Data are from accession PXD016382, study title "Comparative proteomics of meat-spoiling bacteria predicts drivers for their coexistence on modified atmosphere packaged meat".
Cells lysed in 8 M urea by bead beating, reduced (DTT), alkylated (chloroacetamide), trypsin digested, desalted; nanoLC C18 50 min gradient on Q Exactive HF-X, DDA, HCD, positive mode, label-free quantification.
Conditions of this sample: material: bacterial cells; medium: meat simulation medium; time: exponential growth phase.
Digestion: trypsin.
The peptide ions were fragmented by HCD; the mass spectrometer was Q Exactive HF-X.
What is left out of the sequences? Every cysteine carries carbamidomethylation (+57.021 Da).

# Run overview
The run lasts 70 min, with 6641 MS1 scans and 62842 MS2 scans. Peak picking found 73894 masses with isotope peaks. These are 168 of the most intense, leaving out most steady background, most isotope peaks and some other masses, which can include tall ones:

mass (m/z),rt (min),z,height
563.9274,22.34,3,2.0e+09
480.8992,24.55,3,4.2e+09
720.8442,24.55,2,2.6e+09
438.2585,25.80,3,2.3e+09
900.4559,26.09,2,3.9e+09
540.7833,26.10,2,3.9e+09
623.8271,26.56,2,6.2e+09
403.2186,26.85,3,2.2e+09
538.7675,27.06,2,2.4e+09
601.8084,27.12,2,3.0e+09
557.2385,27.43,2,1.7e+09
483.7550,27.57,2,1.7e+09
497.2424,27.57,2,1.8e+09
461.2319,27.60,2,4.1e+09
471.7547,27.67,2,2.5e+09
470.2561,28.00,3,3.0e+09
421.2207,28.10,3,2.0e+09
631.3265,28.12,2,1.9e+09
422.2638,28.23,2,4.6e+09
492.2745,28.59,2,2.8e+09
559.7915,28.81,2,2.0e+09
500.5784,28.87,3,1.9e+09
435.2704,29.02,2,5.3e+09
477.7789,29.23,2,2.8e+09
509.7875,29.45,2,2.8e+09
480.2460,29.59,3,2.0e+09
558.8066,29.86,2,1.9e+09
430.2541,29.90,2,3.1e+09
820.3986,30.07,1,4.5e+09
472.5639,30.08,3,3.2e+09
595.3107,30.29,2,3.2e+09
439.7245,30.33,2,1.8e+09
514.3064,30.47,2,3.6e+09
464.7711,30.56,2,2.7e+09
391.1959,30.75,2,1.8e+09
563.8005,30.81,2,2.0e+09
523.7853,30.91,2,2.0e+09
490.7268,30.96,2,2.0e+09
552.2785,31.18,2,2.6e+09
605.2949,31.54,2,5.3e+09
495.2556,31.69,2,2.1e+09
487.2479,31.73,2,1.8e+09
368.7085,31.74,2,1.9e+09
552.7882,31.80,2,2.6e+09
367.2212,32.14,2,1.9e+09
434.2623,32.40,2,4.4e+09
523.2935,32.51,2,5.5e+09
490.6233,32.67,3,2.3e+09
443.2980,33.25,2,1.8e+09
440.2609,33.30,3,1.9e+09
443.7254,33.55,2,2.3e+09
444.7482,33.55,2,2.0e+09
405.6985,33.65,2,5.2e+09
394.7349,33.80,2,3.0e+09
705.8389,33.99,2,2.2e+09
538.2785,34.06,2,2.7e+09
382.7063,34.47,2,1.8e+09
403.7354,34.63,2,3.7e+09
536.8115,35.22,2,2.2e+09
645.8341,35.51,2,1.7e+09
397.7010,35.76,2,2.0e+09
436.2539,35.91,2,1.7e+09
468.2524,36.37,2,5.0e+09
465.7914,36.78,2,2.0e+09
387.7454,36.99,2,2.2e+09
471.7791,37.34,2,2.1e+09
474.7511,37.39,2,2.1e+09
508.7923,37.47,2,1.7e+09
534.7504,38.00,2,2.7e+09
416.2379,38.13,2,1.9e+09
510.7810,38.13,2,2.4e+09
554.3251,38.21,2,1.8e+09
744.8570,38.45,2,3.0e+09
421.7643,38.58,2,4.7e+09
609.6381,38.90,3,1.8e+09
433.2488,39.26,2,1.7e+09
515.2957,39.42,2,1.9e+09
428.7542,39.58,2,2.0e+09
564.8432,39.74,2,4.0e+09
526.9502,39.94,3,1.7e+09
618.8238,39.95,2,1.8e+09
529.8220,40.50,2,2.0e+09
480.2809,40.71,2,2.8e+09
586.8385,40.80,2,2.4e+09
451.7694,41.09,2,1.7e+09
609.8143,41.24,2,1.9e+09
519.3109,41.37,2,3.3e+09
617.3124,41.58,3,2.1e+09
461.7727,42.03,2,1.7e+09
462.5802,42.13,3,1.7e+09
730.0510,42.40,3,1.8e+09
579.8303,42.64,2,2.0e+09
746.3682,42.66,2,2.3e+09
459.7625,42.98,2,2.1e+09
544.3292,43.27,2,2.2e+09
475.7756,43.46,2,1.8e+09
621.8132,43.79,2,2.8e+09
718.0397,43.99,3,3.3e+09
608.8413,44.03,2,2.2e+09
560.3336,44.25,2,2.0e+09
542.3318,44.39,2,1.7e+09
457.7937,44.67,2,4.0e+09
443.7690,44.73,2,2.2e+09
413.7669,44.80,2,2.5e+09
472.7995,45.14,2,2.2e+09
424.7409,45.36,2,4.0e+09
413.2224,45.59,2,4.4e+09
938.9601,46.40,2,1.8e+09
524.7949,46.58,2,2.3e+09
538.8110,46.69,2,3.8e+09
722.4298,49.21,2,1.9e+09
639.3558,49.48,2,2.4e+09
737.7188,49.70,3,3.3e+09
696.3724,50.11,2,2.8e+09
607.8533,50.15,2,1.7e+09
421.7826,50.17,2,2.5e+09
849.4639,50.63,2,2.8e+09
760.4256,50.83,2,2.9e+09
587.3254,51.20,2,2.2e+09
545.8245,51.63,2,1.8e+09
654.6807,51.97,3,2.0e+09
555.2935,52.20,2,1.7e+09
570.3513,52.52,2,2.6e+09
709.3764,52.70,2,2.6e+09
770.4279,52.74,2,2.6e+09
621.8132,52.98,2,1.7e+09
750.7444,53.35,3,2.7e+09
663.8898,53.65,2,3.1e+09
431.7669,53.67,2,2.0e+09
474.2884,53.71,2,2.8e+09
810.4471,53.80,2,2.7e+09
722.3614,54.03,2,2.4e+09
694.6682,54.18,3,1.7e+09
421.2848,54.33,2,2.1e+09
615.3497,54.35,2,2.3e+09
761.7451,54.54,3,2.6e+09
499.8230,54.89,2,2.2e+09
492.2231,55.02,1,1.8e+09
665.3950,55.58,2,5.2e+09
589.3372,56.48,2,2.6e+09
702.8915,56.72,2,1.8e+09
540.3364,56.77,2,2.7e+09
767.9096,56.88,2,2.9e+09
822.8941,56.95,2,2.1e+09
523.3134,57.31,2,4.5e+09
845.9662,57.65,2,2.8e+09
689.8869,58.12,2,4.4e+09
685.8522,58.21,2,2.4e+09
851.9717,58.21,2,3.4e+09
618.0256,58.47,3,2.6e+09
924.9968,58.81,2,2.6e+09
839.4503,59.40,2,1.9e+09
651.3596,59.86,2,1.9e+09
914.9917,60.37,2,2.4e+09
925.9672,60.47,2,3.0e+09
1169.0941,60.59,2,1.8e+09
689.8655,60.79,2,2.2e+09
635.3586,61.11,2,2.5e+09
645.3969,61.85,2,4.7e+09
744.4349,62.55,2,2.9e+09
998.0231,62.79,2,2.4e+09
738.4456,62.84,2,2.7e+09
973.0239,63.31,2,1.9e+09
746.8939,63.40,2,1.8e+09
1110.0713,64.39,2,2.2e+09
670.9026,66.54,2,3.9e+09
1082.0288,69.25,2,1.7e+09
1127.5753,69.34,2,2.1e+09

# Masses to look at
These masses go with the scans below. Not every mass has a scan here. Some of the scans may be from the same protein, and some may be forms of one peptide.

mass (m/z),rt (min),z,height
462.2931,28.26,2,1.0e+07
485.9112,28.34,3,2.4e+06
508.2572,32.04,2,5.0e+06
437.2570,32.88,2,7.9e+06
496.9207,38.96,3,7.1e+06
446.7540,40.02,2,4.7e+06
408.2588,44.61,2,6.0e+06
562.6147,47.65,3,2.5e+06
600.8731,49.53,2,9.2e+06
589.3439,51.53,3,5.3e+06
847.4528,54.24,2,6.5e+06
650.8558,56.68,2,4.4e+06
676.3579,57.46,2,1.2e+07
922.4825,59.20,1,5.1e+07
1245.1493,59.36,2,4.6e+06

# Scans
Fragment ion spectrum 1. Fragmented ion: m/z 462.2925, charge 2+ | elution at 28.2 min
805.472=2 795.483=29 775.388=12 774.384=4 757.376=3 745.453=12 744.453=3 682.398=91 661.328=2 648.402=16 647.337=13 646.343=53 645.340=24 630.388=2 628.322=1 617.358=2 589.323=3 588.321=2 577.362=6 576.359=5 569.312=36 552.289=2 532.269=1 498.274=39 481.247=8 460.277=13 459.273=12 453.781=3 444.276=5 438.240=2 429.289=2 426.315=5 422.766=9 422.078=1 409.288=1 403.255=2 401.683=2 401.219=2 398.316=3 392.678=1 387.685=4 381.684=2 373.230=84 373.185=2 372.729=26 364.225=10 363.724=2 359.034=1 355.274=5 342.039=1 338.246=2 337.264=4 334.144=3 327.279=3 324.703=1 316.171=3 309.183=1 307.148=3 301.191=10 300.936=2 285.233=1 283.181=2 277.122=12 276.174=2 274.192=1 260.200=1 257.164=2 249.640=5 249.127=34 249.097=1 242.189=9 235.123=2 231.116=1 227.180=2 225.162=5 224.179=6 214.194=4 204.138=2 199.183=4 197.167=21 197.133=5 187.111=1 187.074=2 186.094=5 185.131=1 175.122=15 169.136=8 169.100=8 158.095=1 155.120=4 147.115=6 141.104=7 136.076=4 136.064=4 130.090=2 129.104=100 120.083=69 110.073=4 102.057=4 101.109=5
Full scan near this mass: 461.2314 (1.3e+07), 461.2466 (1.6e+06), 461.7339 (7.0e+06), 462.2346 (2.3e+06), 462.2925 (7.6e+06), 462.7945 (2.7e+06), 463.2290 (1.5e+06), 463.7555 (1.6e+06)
Leading candidate: KLIQPNT(-h2o)K
Probability: 85%
Annotation: 101.109: a1, 129.104: y1-H2O, 130.090: y1-NH3, 147.115: y1, 214.194: a2, 224.179: b2-H2O, 225.162: b2-NH3, 242.189: b2, 327.279: a3, 337.264: b3-H2O, 338.246: b3-NH3, 355.274: b3, 453.781: prec-NH3²⁺, 552.289: y5-NH3, 569.312: y5, 682.398: y6, 795.483: y7

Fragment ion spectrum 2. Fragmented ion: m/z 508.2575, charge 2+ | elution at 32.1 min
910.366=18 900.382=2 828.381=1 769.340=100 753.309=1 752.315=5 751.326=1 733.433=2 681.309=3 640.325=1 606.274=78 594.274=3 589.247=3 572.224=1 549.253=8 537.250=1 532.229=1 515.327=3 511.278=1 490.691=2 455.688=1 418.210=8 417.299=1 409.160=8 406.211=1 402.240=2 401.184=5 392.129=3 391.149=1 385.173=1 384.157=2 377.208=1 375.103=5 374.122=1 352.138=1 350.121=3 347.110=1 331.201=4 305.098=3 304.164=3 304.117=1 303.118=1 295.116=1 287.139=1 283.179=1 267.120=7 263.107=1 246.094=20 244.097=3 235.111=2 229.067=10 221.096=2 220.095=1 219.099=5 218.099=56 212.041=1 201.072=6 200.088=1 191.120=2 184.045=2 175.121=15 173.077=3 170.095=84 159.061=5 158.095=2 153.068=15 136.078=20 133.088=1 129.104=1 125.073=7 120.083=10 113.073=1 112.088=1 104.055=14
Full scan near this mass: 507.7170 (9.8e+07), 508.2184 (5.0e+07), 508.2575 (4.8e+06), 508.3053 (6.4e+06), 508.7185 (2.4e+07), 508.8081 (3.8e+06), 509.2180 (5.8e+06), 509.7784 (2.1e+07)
Leading candidate: FDLEQHAR
Probability: 90%
Annotation: 112.088: imm R-NH3, 120.083: imm F, 158.095: y1-NH3, 175.121: y1, 235.111: a2, 263.107: b2, 377.208: y6²⁺, 511.278: y4, 640.325: y5
Likely co-fragmented peptide: NMYGMNER (2+), giving 246.094: b2, 304.164: y2, 409.160: b3, 418.210: y3, 549.253: y4, 606.274: y5, 769.340: y6, 900.382: y7

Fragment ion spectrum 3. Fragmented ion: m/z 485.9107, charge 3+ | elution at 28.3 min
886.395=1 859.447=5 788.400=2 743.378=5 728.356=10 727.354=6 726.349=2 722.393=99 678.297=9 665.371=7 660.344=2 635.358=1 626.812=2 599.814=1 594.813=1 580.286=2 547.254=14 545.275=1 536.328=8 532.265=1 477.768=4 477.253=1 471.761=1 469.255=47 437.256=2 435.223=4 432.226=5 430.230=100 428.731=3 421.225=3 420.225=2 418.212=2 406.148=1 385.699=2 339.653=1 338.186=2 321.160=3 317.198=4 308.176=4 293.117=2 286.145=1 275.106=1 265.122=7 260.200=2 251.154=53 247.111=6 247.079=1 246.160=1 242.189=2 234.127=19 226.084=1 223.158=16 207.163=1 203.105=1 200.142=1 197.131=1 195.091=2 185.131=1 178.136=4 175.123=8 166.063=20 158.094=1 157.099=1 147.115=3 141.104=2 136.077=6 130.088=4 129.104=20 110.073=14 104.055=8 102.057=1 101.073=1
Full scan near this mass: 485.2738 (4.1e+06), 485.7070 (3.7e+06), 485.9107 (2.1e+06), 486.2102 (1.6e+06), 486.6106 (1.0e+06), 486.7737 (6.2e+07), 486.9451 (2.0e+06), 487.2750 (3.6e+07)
Leading candidate: no reliable match

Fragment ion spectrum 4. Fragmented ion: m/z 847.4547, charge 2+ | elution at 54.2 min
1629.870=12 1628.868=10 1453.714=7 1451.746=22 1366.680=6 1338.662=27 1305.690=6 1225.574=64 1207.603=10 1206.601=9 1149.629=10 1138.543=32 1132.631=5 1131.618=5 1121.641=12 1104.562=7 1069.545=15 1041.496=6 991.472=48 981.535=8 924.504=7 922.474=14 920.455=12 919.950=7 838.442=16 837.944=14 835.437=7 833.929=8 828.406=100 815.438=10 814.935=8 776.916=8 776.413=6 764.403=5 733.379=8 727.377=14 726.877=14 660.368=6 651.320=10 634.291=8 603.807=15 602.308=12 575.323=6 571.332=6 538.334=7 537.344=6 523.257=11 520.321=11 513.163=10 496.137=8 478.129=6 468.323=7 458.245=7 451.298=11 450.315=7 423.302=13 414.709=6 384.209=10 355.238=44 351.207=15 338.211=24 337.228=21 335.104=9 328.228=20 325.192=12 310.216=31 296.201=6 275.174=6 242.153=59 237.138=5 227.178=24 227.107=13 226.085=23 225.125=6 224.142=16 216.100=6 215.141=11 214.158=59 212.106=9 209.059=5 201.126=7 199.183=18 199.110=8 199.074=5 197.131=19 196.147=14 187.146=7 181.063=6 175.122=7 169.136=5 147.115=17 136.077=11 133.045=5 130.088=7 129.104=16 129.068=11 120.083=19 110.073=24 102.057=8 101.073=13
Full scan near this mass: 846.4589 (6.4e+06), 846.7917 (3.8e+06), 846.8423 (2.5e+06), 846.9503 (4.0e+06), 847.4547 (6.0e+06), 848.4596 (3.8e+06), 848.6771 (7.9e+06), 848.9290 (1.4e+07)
Leading candidate: QILLSFYPENQNAR via the M+1 peak
Probability: 99%
Annotation: 101.073: a1, 102.057: imm E, 120.083: imm F, 136.077: imm Y, 175.122: y1, 199.110: internal PE-CO, 199.183: internal IL-CO, 201.126: internal LS, 214.158: a2, 224.142: b2-H2O, 225.125: b2-NH3, 227.107: internal PE, 227.178: internal IL, 242.153: b2, 337.228: b3-H2O, 338.211: b3-NH3, 355.238: b3, 414.709: y7²⁺, 450.315: b4-H2O, 451.298: b4-NH3, 468.323: b4, 537.344: b5-H2O, 538.334: b5-NH3, 602.308: y5, 828.406: y7, 837.944: prec-H2O²⁺, 838.442: prec-NH3²⁺, 991.472: y8, 1138.543: y9, 1225.574: y10, 1338.662: y11, 1451.746: y12

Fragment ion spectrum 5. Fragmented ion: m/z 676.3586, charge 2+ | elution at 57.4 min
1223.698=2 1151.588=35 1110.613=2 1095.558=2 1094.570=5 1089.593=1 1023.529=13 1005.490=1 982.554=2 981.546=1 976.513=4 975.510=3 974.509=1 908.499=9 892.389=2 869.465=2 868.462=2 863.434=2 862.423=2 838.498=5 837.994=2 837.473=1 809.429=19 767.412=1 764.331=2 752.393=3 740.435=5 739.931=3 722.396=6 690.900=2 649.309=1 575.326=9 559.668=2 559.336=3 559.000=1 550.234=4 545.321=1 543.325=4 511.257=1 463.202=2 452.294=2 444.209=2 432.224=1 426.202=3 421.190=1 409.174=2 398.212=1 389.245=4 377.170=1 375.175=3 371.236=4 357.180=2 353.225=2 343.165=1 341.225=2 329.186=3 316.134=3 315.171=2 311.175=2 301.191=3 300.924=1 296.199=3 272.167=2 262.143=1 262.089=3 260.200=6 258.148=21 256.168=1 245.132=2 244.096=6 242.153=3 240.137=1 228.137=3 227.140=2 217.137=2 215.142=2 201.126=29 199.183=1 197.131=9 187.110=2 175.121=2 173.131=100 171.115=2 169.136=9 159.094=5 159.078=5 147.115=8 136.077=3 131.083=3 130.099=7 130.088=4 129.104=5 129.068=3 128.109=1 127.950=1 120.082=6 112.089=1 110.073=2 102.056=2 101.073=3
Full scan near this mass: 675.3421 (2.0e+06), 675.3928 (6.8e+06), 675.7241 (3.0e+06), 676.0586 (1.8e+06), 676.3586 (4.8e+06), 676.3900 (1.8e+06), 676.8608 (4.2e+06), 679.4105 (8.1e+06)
Leading candidate: SLGADVSFWEIK
Probability: 99%
Annotation: 101.073: internal GA-CO, 102.056: imm E, 120.082: imm F, 129.068: internal GA, 129.104: y1-H2O, 130.088: y1-NH3, 147.115: y1, 159.094: imm W, 171.115: internal LG, 173.131: a2, 187.110: internal VS, 201.126: b2, 240.137: b3-H2O, 242.153: internal LGA, 244.096: internal GAD, 258.148: b3, 260.200: y2, 301.191: a4, 311.175: b4-H2O, 316.134: internal WE, 329.186: b4, 343.165: internal GADV, 357.180: internal LGAD, 371.236: y3-H2O, 389.245: y3, 421.190: internal SFW, 426.202: b5-H2O, 463.202: internal FWE, 550.234: internal SFWE, 575.326: y4, 722.396: y5, 809.429: y6, 908.499: y7, 1023.529: y8, 1094.570: y9, 1151.588: y10

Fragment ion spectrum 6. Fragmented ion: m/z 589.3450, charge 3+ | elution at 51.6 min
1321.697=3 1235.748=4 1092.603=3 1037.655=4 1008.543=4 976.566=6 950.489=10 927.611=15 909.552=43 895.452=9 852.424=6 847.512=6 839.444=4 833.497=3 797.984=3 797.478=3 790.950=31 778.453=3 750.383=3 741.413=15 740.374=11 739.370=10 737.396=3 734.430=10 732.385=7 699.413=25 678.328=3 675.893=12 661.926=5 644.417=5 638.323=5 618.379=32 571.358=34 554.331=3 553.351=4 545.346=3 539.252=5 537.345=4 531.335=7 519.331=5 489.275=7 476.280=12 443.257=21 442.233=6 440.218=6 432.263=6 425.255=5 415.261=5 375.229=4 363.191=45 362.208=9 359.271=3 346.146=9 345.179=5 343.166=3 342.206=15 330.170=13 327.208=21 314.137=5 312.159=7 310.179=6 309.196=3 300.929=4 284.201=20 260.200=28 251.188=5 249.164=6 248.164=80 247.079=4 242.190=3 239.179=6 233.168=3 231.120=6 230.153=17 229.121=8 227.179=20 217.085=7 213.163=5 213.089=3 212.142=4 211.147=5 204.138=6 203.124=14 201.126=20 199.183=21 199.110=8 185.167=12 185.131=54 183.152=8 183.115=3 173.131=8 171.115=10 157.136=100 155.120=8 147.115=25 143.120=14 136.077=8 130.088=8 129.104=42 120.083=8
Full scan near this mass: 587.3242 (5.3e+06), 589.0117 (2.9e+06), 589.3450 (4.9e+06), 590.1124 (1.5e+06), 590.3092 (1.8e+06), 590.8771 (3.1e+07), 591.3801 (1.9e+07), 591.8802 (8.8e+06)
Leading candidate: AIVMDPTKPLPINDLK via the M+1 peak
Probability: 99%
Annotation: 129.104: y1-H2O, 130.088: y1-NH3, 147.115: y1, 157.136: a2, 185.131: b2, 242.190: y2-H2O, 260.200: y2, 284.201: b3, 309.196: internal PTK-H2O, 314.137: internal DPT, 327.208: internal PTK, 343.166: internal IND, 346.146: internal VMD, 375.229: y3, 440.218: internal PIND, 442.233: internal DPTK, 489.275: y4, 519.331: y9²⁺, 537.345: internal PTKPL, 618.379: y11²⁺, 675.893: y12²⁺, 699.413: y6, 741.413: y13²⁺, 790.950: y14²⁺, 839.444: b8-NH3, 909.552: y8, 1037.655: y9, 1235.748: y11

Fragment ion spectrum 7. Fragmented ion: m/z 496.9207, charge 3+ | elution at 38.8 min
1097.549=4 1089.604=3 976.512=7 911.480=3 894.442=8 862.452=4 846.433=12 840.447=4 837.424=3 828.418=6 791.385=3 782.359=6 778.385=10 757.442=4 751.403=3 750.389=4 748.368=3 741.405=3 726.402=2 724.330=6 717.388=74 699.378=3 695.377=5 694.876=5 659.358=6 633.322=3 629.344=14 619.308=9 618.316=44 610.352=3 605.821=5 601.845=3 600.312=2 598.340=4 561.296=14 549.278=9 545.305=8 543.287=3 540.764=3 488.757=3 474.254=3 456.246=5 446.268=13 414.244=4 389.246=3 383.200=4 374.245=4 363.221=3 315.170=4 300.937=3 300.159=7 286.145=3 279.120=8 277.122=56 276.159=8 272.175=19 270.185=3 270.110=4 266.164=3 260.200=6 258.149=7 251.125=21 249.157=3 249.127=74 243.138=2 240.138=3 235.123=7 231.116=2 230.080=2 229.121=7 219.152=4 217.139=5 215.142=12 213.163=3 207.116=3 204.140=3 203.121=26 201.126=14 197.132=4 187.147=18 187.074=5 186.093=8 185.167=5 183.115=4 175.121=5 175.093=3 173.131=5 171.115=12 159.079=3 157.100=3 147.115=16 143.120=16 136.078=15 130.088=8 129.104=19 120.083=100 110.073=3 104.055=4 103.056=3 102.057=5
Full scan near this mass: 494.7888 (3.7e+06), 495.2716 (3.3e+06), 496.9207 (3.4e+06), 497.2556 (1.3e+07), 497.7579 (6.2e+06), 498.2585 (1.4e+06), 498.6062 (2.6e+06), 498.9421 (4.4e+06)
Leading candidate: FMIGEANQSHGLGK
Probability: 99%
Annotation: 102.057: imm E, 104.055: imm M, 110.073: imm H, 120.083: imm F, 129.104: y1-H2O, 130.088: y1-NH3, 147.115: y1, 204.140: y2, 251.125: a2, 279.120: b2, 300.159: internal IGE, 374.245: y4, 456.246: y9²⁺, 540.764: y11-NH3²⁺, 549.278: y11²⁺, 598.340: y6, 605.821: y12²⁺, 726.402: y7, 840.447: y8, 911.480: y9, 1097.549: y11
Likely co-fragmented peptide: FEVGDGIEK (2+), giving 276.159: y2, 277.122: b2, 389.246: y3, 446.268: y4, 561.296: y5, 618.316: y6, 717.388: y7, 846.433: y8

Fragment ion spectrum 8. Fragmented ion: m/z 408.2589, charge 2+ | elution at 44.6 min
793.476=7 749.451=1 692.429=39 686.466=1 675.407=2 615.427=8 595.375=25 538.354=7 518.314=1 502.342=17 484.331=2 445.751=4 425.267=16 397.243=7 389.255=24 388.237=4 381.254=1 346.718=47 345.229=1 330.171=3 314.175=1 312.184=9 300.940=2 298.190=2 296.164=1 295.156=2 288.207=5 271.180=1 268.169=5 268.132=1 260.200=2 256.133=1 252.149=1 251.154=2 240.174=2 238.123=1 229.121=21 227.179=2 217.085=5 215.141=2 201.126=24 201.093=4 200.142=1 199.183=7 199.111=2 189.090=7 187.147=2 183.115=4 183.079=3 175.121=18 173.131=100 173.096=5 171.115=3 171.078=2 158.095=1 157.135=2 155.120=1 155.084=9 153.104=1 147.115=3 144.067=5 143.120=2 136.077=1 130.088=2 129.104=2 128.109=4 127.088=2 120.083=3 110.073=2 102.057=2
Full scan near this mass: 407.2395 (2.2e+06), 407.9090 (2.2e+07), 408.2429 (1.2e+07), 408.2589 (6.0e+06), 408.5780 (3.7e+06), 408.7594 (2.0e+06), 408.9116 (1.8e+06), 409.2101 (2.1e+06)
Leading candidate: EALLTIR
Probability: 99%
Annotation: 102.057: a1, 158.095: y1-NH3, 173.096: a2, 175.121: y1, 183.079: b2-H2O, 201.093: b2, 271.180: y2-NH3, 288.207: y2, 296.164: b3-H2O, 314.175: b3, 389.255: y3, 484.331: y4-H2O, 502.342: y4, 615.427: y5, 686.466: y6
Likely co-fragmented peptide: SLIDTPGIIHR (3+), giving 201.126: b2, 312.184: y2, 425.267: y3, 538.354: y4, 595.375: y5, 692.429: y6, 793.476: y7

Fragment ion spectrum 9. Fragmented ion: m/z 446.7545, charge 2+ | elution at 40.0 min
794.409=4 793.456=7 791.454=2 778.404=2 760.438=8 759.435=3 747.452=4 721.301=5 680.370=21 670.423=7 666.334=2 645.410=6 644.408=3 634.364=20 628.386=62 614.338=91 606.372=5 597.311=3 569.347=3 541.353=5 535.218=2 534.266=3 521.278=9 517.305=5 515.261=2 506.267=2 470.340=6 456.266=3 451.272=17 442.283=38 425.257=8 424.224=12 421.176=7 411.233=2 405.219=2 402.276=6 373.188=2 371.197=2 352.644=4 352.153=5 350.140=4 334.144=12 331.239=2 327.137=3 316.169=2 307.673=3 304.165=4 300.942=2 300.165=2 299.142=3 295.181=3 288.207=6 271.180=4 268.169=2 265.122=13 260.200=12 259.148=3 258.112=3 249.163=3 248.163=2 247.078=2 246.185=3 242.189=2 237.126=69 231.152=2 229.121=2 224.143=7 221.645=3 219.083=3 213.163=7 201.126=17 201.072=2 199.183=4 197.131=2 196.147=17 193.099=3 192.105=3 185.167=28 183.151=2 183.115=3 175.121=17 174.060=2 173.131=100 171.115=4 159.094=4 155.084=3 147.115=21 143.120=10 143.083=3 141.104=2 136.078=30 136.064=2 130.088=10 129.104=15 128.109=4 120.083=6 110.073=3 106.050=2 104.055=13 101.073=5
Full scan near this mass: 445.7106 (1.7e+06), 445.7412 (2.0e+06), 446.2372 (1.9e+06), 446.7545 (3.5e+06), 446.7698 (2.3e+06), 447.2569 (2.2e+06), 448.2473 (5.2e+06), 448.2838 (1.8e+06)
Leading candidate: TYSVPGIR
Probability: 99%
Annotation: 136.078: imm Y, 175.121: y1, 221.645: y4²⁺, 237.126: a2, 265.122: b2, 268.169: internal PGI, 271.180: y5²⁺, 288.207: y2, 334.144: b3-H2O, 352.153: b3, 425.257: y4-NH3, 442.283: y4, 541.353: y5, 628.386: y6, 791.454: y7

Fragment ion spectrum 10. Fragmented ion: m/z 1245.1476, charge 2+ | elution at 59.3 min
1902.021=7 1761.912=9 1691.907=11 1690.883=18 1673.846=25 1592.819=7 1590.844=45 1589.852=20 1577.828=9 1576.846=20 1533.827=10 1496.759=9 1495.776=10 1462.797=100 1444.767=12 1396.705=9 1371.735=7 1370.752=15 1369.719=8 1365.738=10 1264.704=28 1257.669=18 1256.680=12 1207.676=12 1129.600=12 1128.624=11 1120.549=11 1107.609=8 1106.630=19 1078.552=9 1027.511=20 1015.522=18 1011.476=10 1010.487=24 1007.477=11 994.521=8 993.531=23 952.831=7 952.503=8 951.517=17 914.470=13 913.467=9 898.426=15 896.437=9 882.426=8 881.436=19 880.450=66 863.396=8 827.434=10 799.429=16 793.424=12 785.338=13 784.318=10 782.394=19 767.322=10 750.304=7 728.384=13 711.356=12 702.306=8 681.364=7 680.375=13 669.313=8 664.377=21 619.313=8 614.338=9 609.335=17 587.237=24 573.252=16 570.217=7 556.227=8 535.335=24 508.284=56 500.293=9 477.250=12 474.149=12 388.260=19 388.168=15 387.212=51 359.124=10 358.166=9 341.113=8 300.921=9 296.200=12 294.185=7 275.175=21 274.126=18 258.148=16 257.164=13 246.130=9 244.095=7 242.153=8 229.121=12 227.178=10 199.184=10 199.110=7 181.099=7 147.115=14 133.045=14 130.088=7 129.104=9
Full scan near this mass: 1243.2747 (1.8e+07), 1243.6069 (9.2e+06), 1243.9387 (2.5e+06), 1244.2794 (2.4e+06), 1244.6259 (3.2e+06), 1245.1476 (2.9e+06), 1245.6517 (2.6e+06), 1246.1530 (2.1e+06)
Leading candidate: LICLNNANNPTGTLLSEEFLQK
Probability: 90%
Annotation: 129.104: y1-H2O, 130.088: y1-NH3, 133.045: imm C(cam), 147.115: y1, 181.099: internal PT-H2O, 199.110: internal PT, 199.184: a2, 227.178: b2, 242.153: internal LQ, 246.130: internal IC-CO, 257.164: y2-H2O, 258.148: y2-NH3, 274.126: internal IC, 275.175: y2, 387.212: b3, 388.168: internal CLN, 388.260: y3, 500.293: b4, 535.335: y4, 614.338: b5, 664.377: y5, 711.356: b6-NH3, 728.384: b6, 782.394: b7-NH3, 793.424: y6, 799.429: b7, 880.450: y7, 896.437: b8-NH3, 913.467: b8, 993.531: y8, 1010.487: b9-NH3, 1027.511: b9, 1106.630: y9, 1207.676: y10, 1264.704: y11, 1365.738: y12, 1444.767: y13-H2O, 1462.797: y13, 1496.759: b14, 1576.846: y14, 1592.819: b15-NH3, 1673.846: y15-NH3, 1690.883: y15, 1761.912: y16
Likely co-fragmented peptide: MENQTDQFVYIISDSVGETANK (2+), giving 619.313: y6, 1007.477: y10, 1396.705: y13, 1495.776: y14

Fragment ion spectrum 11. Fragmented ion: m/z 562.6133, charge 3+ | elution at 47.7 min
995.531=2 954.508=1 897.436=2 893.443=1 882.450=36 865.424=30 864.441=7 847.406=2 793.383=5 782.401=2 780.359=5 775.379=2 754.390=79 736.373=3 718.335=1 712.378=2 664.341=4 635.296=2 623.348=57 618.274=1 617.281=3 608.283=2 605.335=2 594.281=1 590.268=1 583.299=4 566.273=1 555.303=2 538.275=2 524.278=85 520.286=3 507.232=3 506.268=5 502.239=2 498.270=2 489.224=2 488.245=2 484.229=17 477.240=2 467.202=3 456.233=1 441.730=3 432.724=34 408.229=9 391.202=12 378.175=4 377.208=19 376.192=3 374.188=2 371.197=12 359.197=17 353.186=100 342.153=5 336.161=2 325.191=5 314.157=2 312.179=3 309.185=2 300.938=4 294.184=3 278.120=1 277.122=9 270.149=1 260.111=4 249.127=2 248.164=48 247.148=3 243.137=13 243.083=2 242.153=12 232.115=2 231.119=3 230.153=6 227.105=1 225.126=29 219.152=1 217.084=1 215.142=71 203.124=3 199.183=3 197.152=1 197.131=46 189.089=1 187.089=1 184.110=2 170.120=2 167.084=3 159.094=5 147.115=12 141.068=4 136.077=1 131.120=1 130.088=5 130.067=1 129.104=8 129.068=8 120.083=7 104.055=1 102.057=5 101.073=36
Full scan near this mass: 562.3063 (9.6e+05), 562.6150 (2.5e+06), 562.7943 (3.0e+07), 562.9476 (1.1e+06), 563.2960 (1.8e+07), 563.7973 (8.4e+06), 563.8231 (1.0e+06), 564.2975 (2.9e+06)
Leading candidate: KMNYGWIEGSPEFK
Probability: 90%
Annotation: 102.057: imm E, 104.055: imm M, 120.083: imm F, 129.104: y1-H2O, 130.088: y1-NH3, 136.077: imm Y, 147.115: y1, 159.094: imm W, 294.184: y2, 374.188: b3, 520.286: y4, 538.275: y9-NH3²⁺, 566.273: y10-H2O²⁺, 594.281: b5, 664.341: y6, 775.379: y7-H2O, 780.359: b6, 793.383: y7, 893.443: b7
Likely co-fragmented peptide: ELQMVFETK (2+), giving 243.137: b2, 248.164: y2, 371.197: b3, 377.208: y3, 502.239: b4, 524.278: y4, 623.348: y5, 754.390: y6, 882.450: y7, 995.531: y8

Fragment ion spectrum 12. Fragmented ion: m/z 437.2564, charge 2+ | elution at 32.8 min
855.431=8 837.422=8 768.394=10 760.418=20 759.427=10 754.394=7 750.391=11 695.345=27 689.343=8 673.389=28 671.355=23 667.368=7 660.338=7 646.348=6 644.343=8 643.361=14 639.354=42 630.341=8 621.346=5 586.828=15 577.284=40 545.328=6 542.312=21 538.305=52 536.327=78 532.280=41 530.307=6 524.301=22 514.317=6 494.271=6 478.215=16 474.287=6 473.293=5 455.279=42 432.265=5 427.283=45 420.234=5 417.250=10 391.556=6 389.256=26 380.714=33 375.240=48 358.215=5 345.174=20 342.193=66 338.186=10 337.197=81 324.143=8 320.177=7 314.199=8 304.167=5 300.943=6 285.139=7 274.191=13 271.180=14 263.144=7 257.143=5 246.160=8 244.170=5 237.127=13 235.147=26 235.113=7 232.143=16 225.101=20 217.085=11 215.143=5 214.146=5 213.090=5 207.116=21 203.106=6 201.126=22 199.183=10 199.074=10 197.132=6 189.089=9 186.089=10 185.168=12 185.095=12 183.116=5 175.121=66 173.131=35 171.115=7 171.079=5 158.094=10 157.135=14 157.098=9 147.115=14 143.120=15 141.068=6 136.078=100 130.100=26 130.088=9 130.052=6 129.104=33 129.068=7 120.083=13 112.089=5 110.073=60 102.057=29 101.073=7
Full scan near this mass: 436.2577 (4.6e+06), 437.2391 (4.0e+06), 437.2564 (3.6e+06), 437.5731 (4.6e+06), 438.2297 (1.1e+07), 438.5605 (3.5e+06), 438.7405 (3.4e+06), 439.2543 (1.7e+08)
Leading candidate: LSHFLTR
Probability: 98%
Annotation: 110.073: imm H, 112.089: imm R-NH3, 120.083: imm F, 158.094: y1-NH3, 173.131: a2, 175.121: y1, 183.116: b2-H2O, 201.126: b2, 320.177: b3-H2O, 337.197: y5²⁺, 338.186: b3, 380.714: y6²⁺, 389.256: y3, 536.327: y4, 673.389: y5, 760.418: y6
Likely co-fragmented peptide: RGAGISETYTVR (3+), giving 274.191: y2, 342.193: b4, 375.240: y3, 455.279: b5, 538.305: y4, 542.312: b6, 639.354: y5, 671.355: b7, 768.394: y6, 855.431: y7

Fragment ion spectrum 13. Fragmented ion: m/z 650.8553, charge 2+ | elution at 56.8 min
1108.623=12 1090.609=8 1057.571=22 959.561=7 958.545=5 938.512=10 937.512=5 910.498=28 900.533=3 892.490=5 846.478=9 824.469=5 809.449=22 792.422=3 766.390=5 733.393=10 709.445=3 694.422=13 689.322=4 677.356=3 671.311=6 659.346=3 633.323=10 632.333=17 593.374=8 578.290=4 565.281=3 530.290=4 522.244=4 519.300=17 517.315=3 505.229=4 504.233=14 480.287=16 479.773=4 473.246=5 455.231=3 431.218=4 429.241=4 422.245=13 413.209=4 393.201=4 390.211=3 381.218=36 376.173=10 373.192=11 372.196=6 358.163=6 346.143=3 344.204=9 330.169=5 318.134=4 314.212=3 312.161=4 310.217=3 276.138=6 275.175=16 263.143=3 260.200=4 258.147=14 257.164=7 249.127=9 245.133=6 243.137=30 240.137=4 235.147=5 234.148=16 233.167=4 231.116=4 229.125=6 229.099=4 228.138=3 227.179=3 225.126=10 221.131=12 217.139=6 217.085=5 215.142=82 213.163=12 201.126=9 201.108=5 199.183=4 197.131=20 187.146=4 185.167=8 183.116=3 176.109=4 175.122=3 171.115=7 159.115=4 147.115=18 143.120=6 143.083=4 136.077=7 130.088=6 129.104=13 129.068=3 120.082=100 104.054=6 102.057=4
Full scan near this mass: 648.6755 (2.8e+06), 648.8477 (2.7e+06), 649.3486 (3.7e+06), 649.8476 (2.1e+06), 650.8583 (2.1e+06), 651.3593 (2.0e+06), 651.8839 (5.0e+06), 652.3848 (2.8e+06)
Leading candidate: ELFTDTLVFSK via the M+1 peak
Probability: 99%
Annotation: 102.057: a1, 120.082: imm F, 129.104: y1-H2O, 130.088: y1-NH3, 147.115: y1, 185.167: internal LV-CO, 213.163: internal LV, 215.142: a2, 217.085: internal TD, 221.131: internal FT-CO, 225.126: b2-H2O, 231.116: internal FT-H2O, 234.148: y2, 243.137: b2, 249.127: internal FT, 312.161: internal DTL-H2O, 314.212: internal TLV, 318.134: internal TDT, 330.169: internal DTL, 372.196: b3-H2O, 381.218: y3, 390.211: b3, 429.241: internal DTLV, 431.218: internal TDTL, 473.246: b4-H2O, 480.287: y4, 593.374: y5, 689.322: b6-H2O, 694.422: y6, 792.422: y7-NH3, 809.449: y7, 892.490: y8-H2O, 910.498: y8, 1057.571: y9

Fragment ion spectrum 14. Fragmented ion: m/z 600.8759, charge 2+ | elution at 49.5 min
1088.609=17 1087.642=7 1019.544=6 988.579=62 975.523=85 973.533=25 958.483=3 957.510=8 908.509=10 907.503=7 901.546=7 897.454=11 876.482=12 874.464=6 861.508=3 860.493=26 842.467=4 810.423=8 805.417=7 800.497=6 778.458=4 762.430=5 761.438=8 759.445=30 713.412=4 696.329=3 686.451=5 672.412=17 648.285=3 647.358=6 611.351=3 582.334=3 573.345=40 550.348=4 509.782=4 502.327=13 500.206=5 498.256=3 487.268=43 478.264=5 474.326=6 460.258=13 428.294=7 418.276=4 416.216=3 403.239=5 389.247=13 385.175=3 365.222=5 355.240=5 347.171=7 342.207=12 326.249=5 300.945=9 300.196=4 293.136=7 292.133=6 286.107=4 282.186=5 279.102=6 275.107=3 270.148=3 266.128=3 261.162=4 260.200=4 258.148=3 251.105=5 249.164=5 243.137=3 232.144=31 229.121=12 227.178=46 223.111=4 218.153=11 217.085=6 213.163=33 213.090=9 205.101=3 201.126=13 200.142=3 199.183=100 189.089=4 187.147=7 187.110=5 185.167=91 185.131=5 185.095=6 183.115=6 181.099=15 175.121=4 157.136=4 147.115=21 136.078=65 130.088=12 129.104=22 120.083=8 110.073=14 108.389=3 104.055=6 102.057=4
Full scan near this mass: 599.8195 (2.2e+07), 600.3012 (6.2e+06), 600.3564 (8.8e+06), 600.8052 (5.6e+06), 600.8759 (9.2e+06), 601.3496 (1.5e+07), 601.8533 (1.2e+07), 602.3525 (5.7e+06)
Leading candidate: IVSTNLAILEK
Probability: 90%
Annotation: 102.057: imm E, 129.104: y1-H2O, 130.088: y1-NH3, 147.115: y1, 185.167: a2, 213.163: b2, 258.148: y2-H2O, 282.186: b3-H2O, 300.196: b3, 389.247: y3, 416.216: internal STNL, 498.256: b5-NH3, 502.327: y4, 611.351: b6-NH3, 686.451: y6, 800.497: y7, 901.546: y8, 988.579: y9, 1087.642: y10

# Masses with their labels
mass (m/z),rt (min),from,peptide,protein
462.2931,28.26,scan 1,KLIQPNT(-h2o)K,a variant or close relative of Aminotransferase (A0AAW9K0Z6)
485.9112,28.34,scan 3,unassigned,-
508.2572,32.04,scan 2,FDLEQHAR,Aminotransferase (A0AAW9K0Z6)
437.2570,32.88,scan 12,LSHFLTR,Aminotransferase (A0AAW9K0Z6)
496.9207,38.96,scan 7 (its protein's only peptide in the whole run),FMIGEANQSHGLGK,GNAT family N-acetyltransferase (A0AAW9JRJ6) (rests on one peptide)
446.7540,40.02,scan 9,TYSVPGIR,Aminotransferase (A0AAW9K0Z6)
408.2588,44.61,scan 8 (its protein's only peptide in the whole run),EALLTIR,DUF1801 domain-containing protein (A0AAW9JSD4) (rests on one peptide)
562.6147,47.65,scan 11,KMNYGWIEGSPEFK,Aminotransferase (A0AAW9K0Z6)
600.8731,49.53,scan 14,IVSTNLAILEK,Aminotransferase (A0AAW9K0Z6)
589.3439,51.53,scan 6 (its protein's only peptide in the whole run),AIVMDPTKPLPINDLK via the M+1 peak,DUF1801 domain-containing protein (A0AAW9JSD4) (rests on one peptide)
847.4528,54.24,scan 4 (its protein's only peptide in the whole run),QILLSFYPENQNAR via the M+1 peak,GNAT family N-acetyltransferase (A0AAW9JRJ6) (rests on one peptide)
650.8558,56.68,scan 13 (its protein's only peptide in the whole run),ELFTDTLVFSK via the M+1 peak,DUF1801 domain-containing protein (A0AAW9JSD4) (rests on one peptide)
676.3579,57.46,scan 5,SLGADVSFWEIK,Aminotransferase (A0AAW9K0Z6)
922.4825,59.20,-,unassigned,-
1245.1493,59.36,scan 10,LICLNNANNPTGTLLSEEFLQK,Aminotransferase (A0AAW9K0Z6)

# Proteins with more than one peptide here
- Scans 1, 2, 5, 9, 10, 11, 12 and 14: 8 peptides of Aminotransferase (RAK27_05955, A0AAW9K0Z6) or of its close relatives.
- Scans 4 and 7: 2 peptides of GNAT family N-acetyltransferase (RAK27_05695, A0AAW9JRJ6). These scans cover residues 78-91 and 109-122 of its 150 residues.
- Scans 6, 8 and 13: 3 peptides of DUF1801 domain-containing protein (RAK27_12260, A0AAW9JSD4). These scans cover residues 22-28, 89-99 and 102-117 of its 129 residues.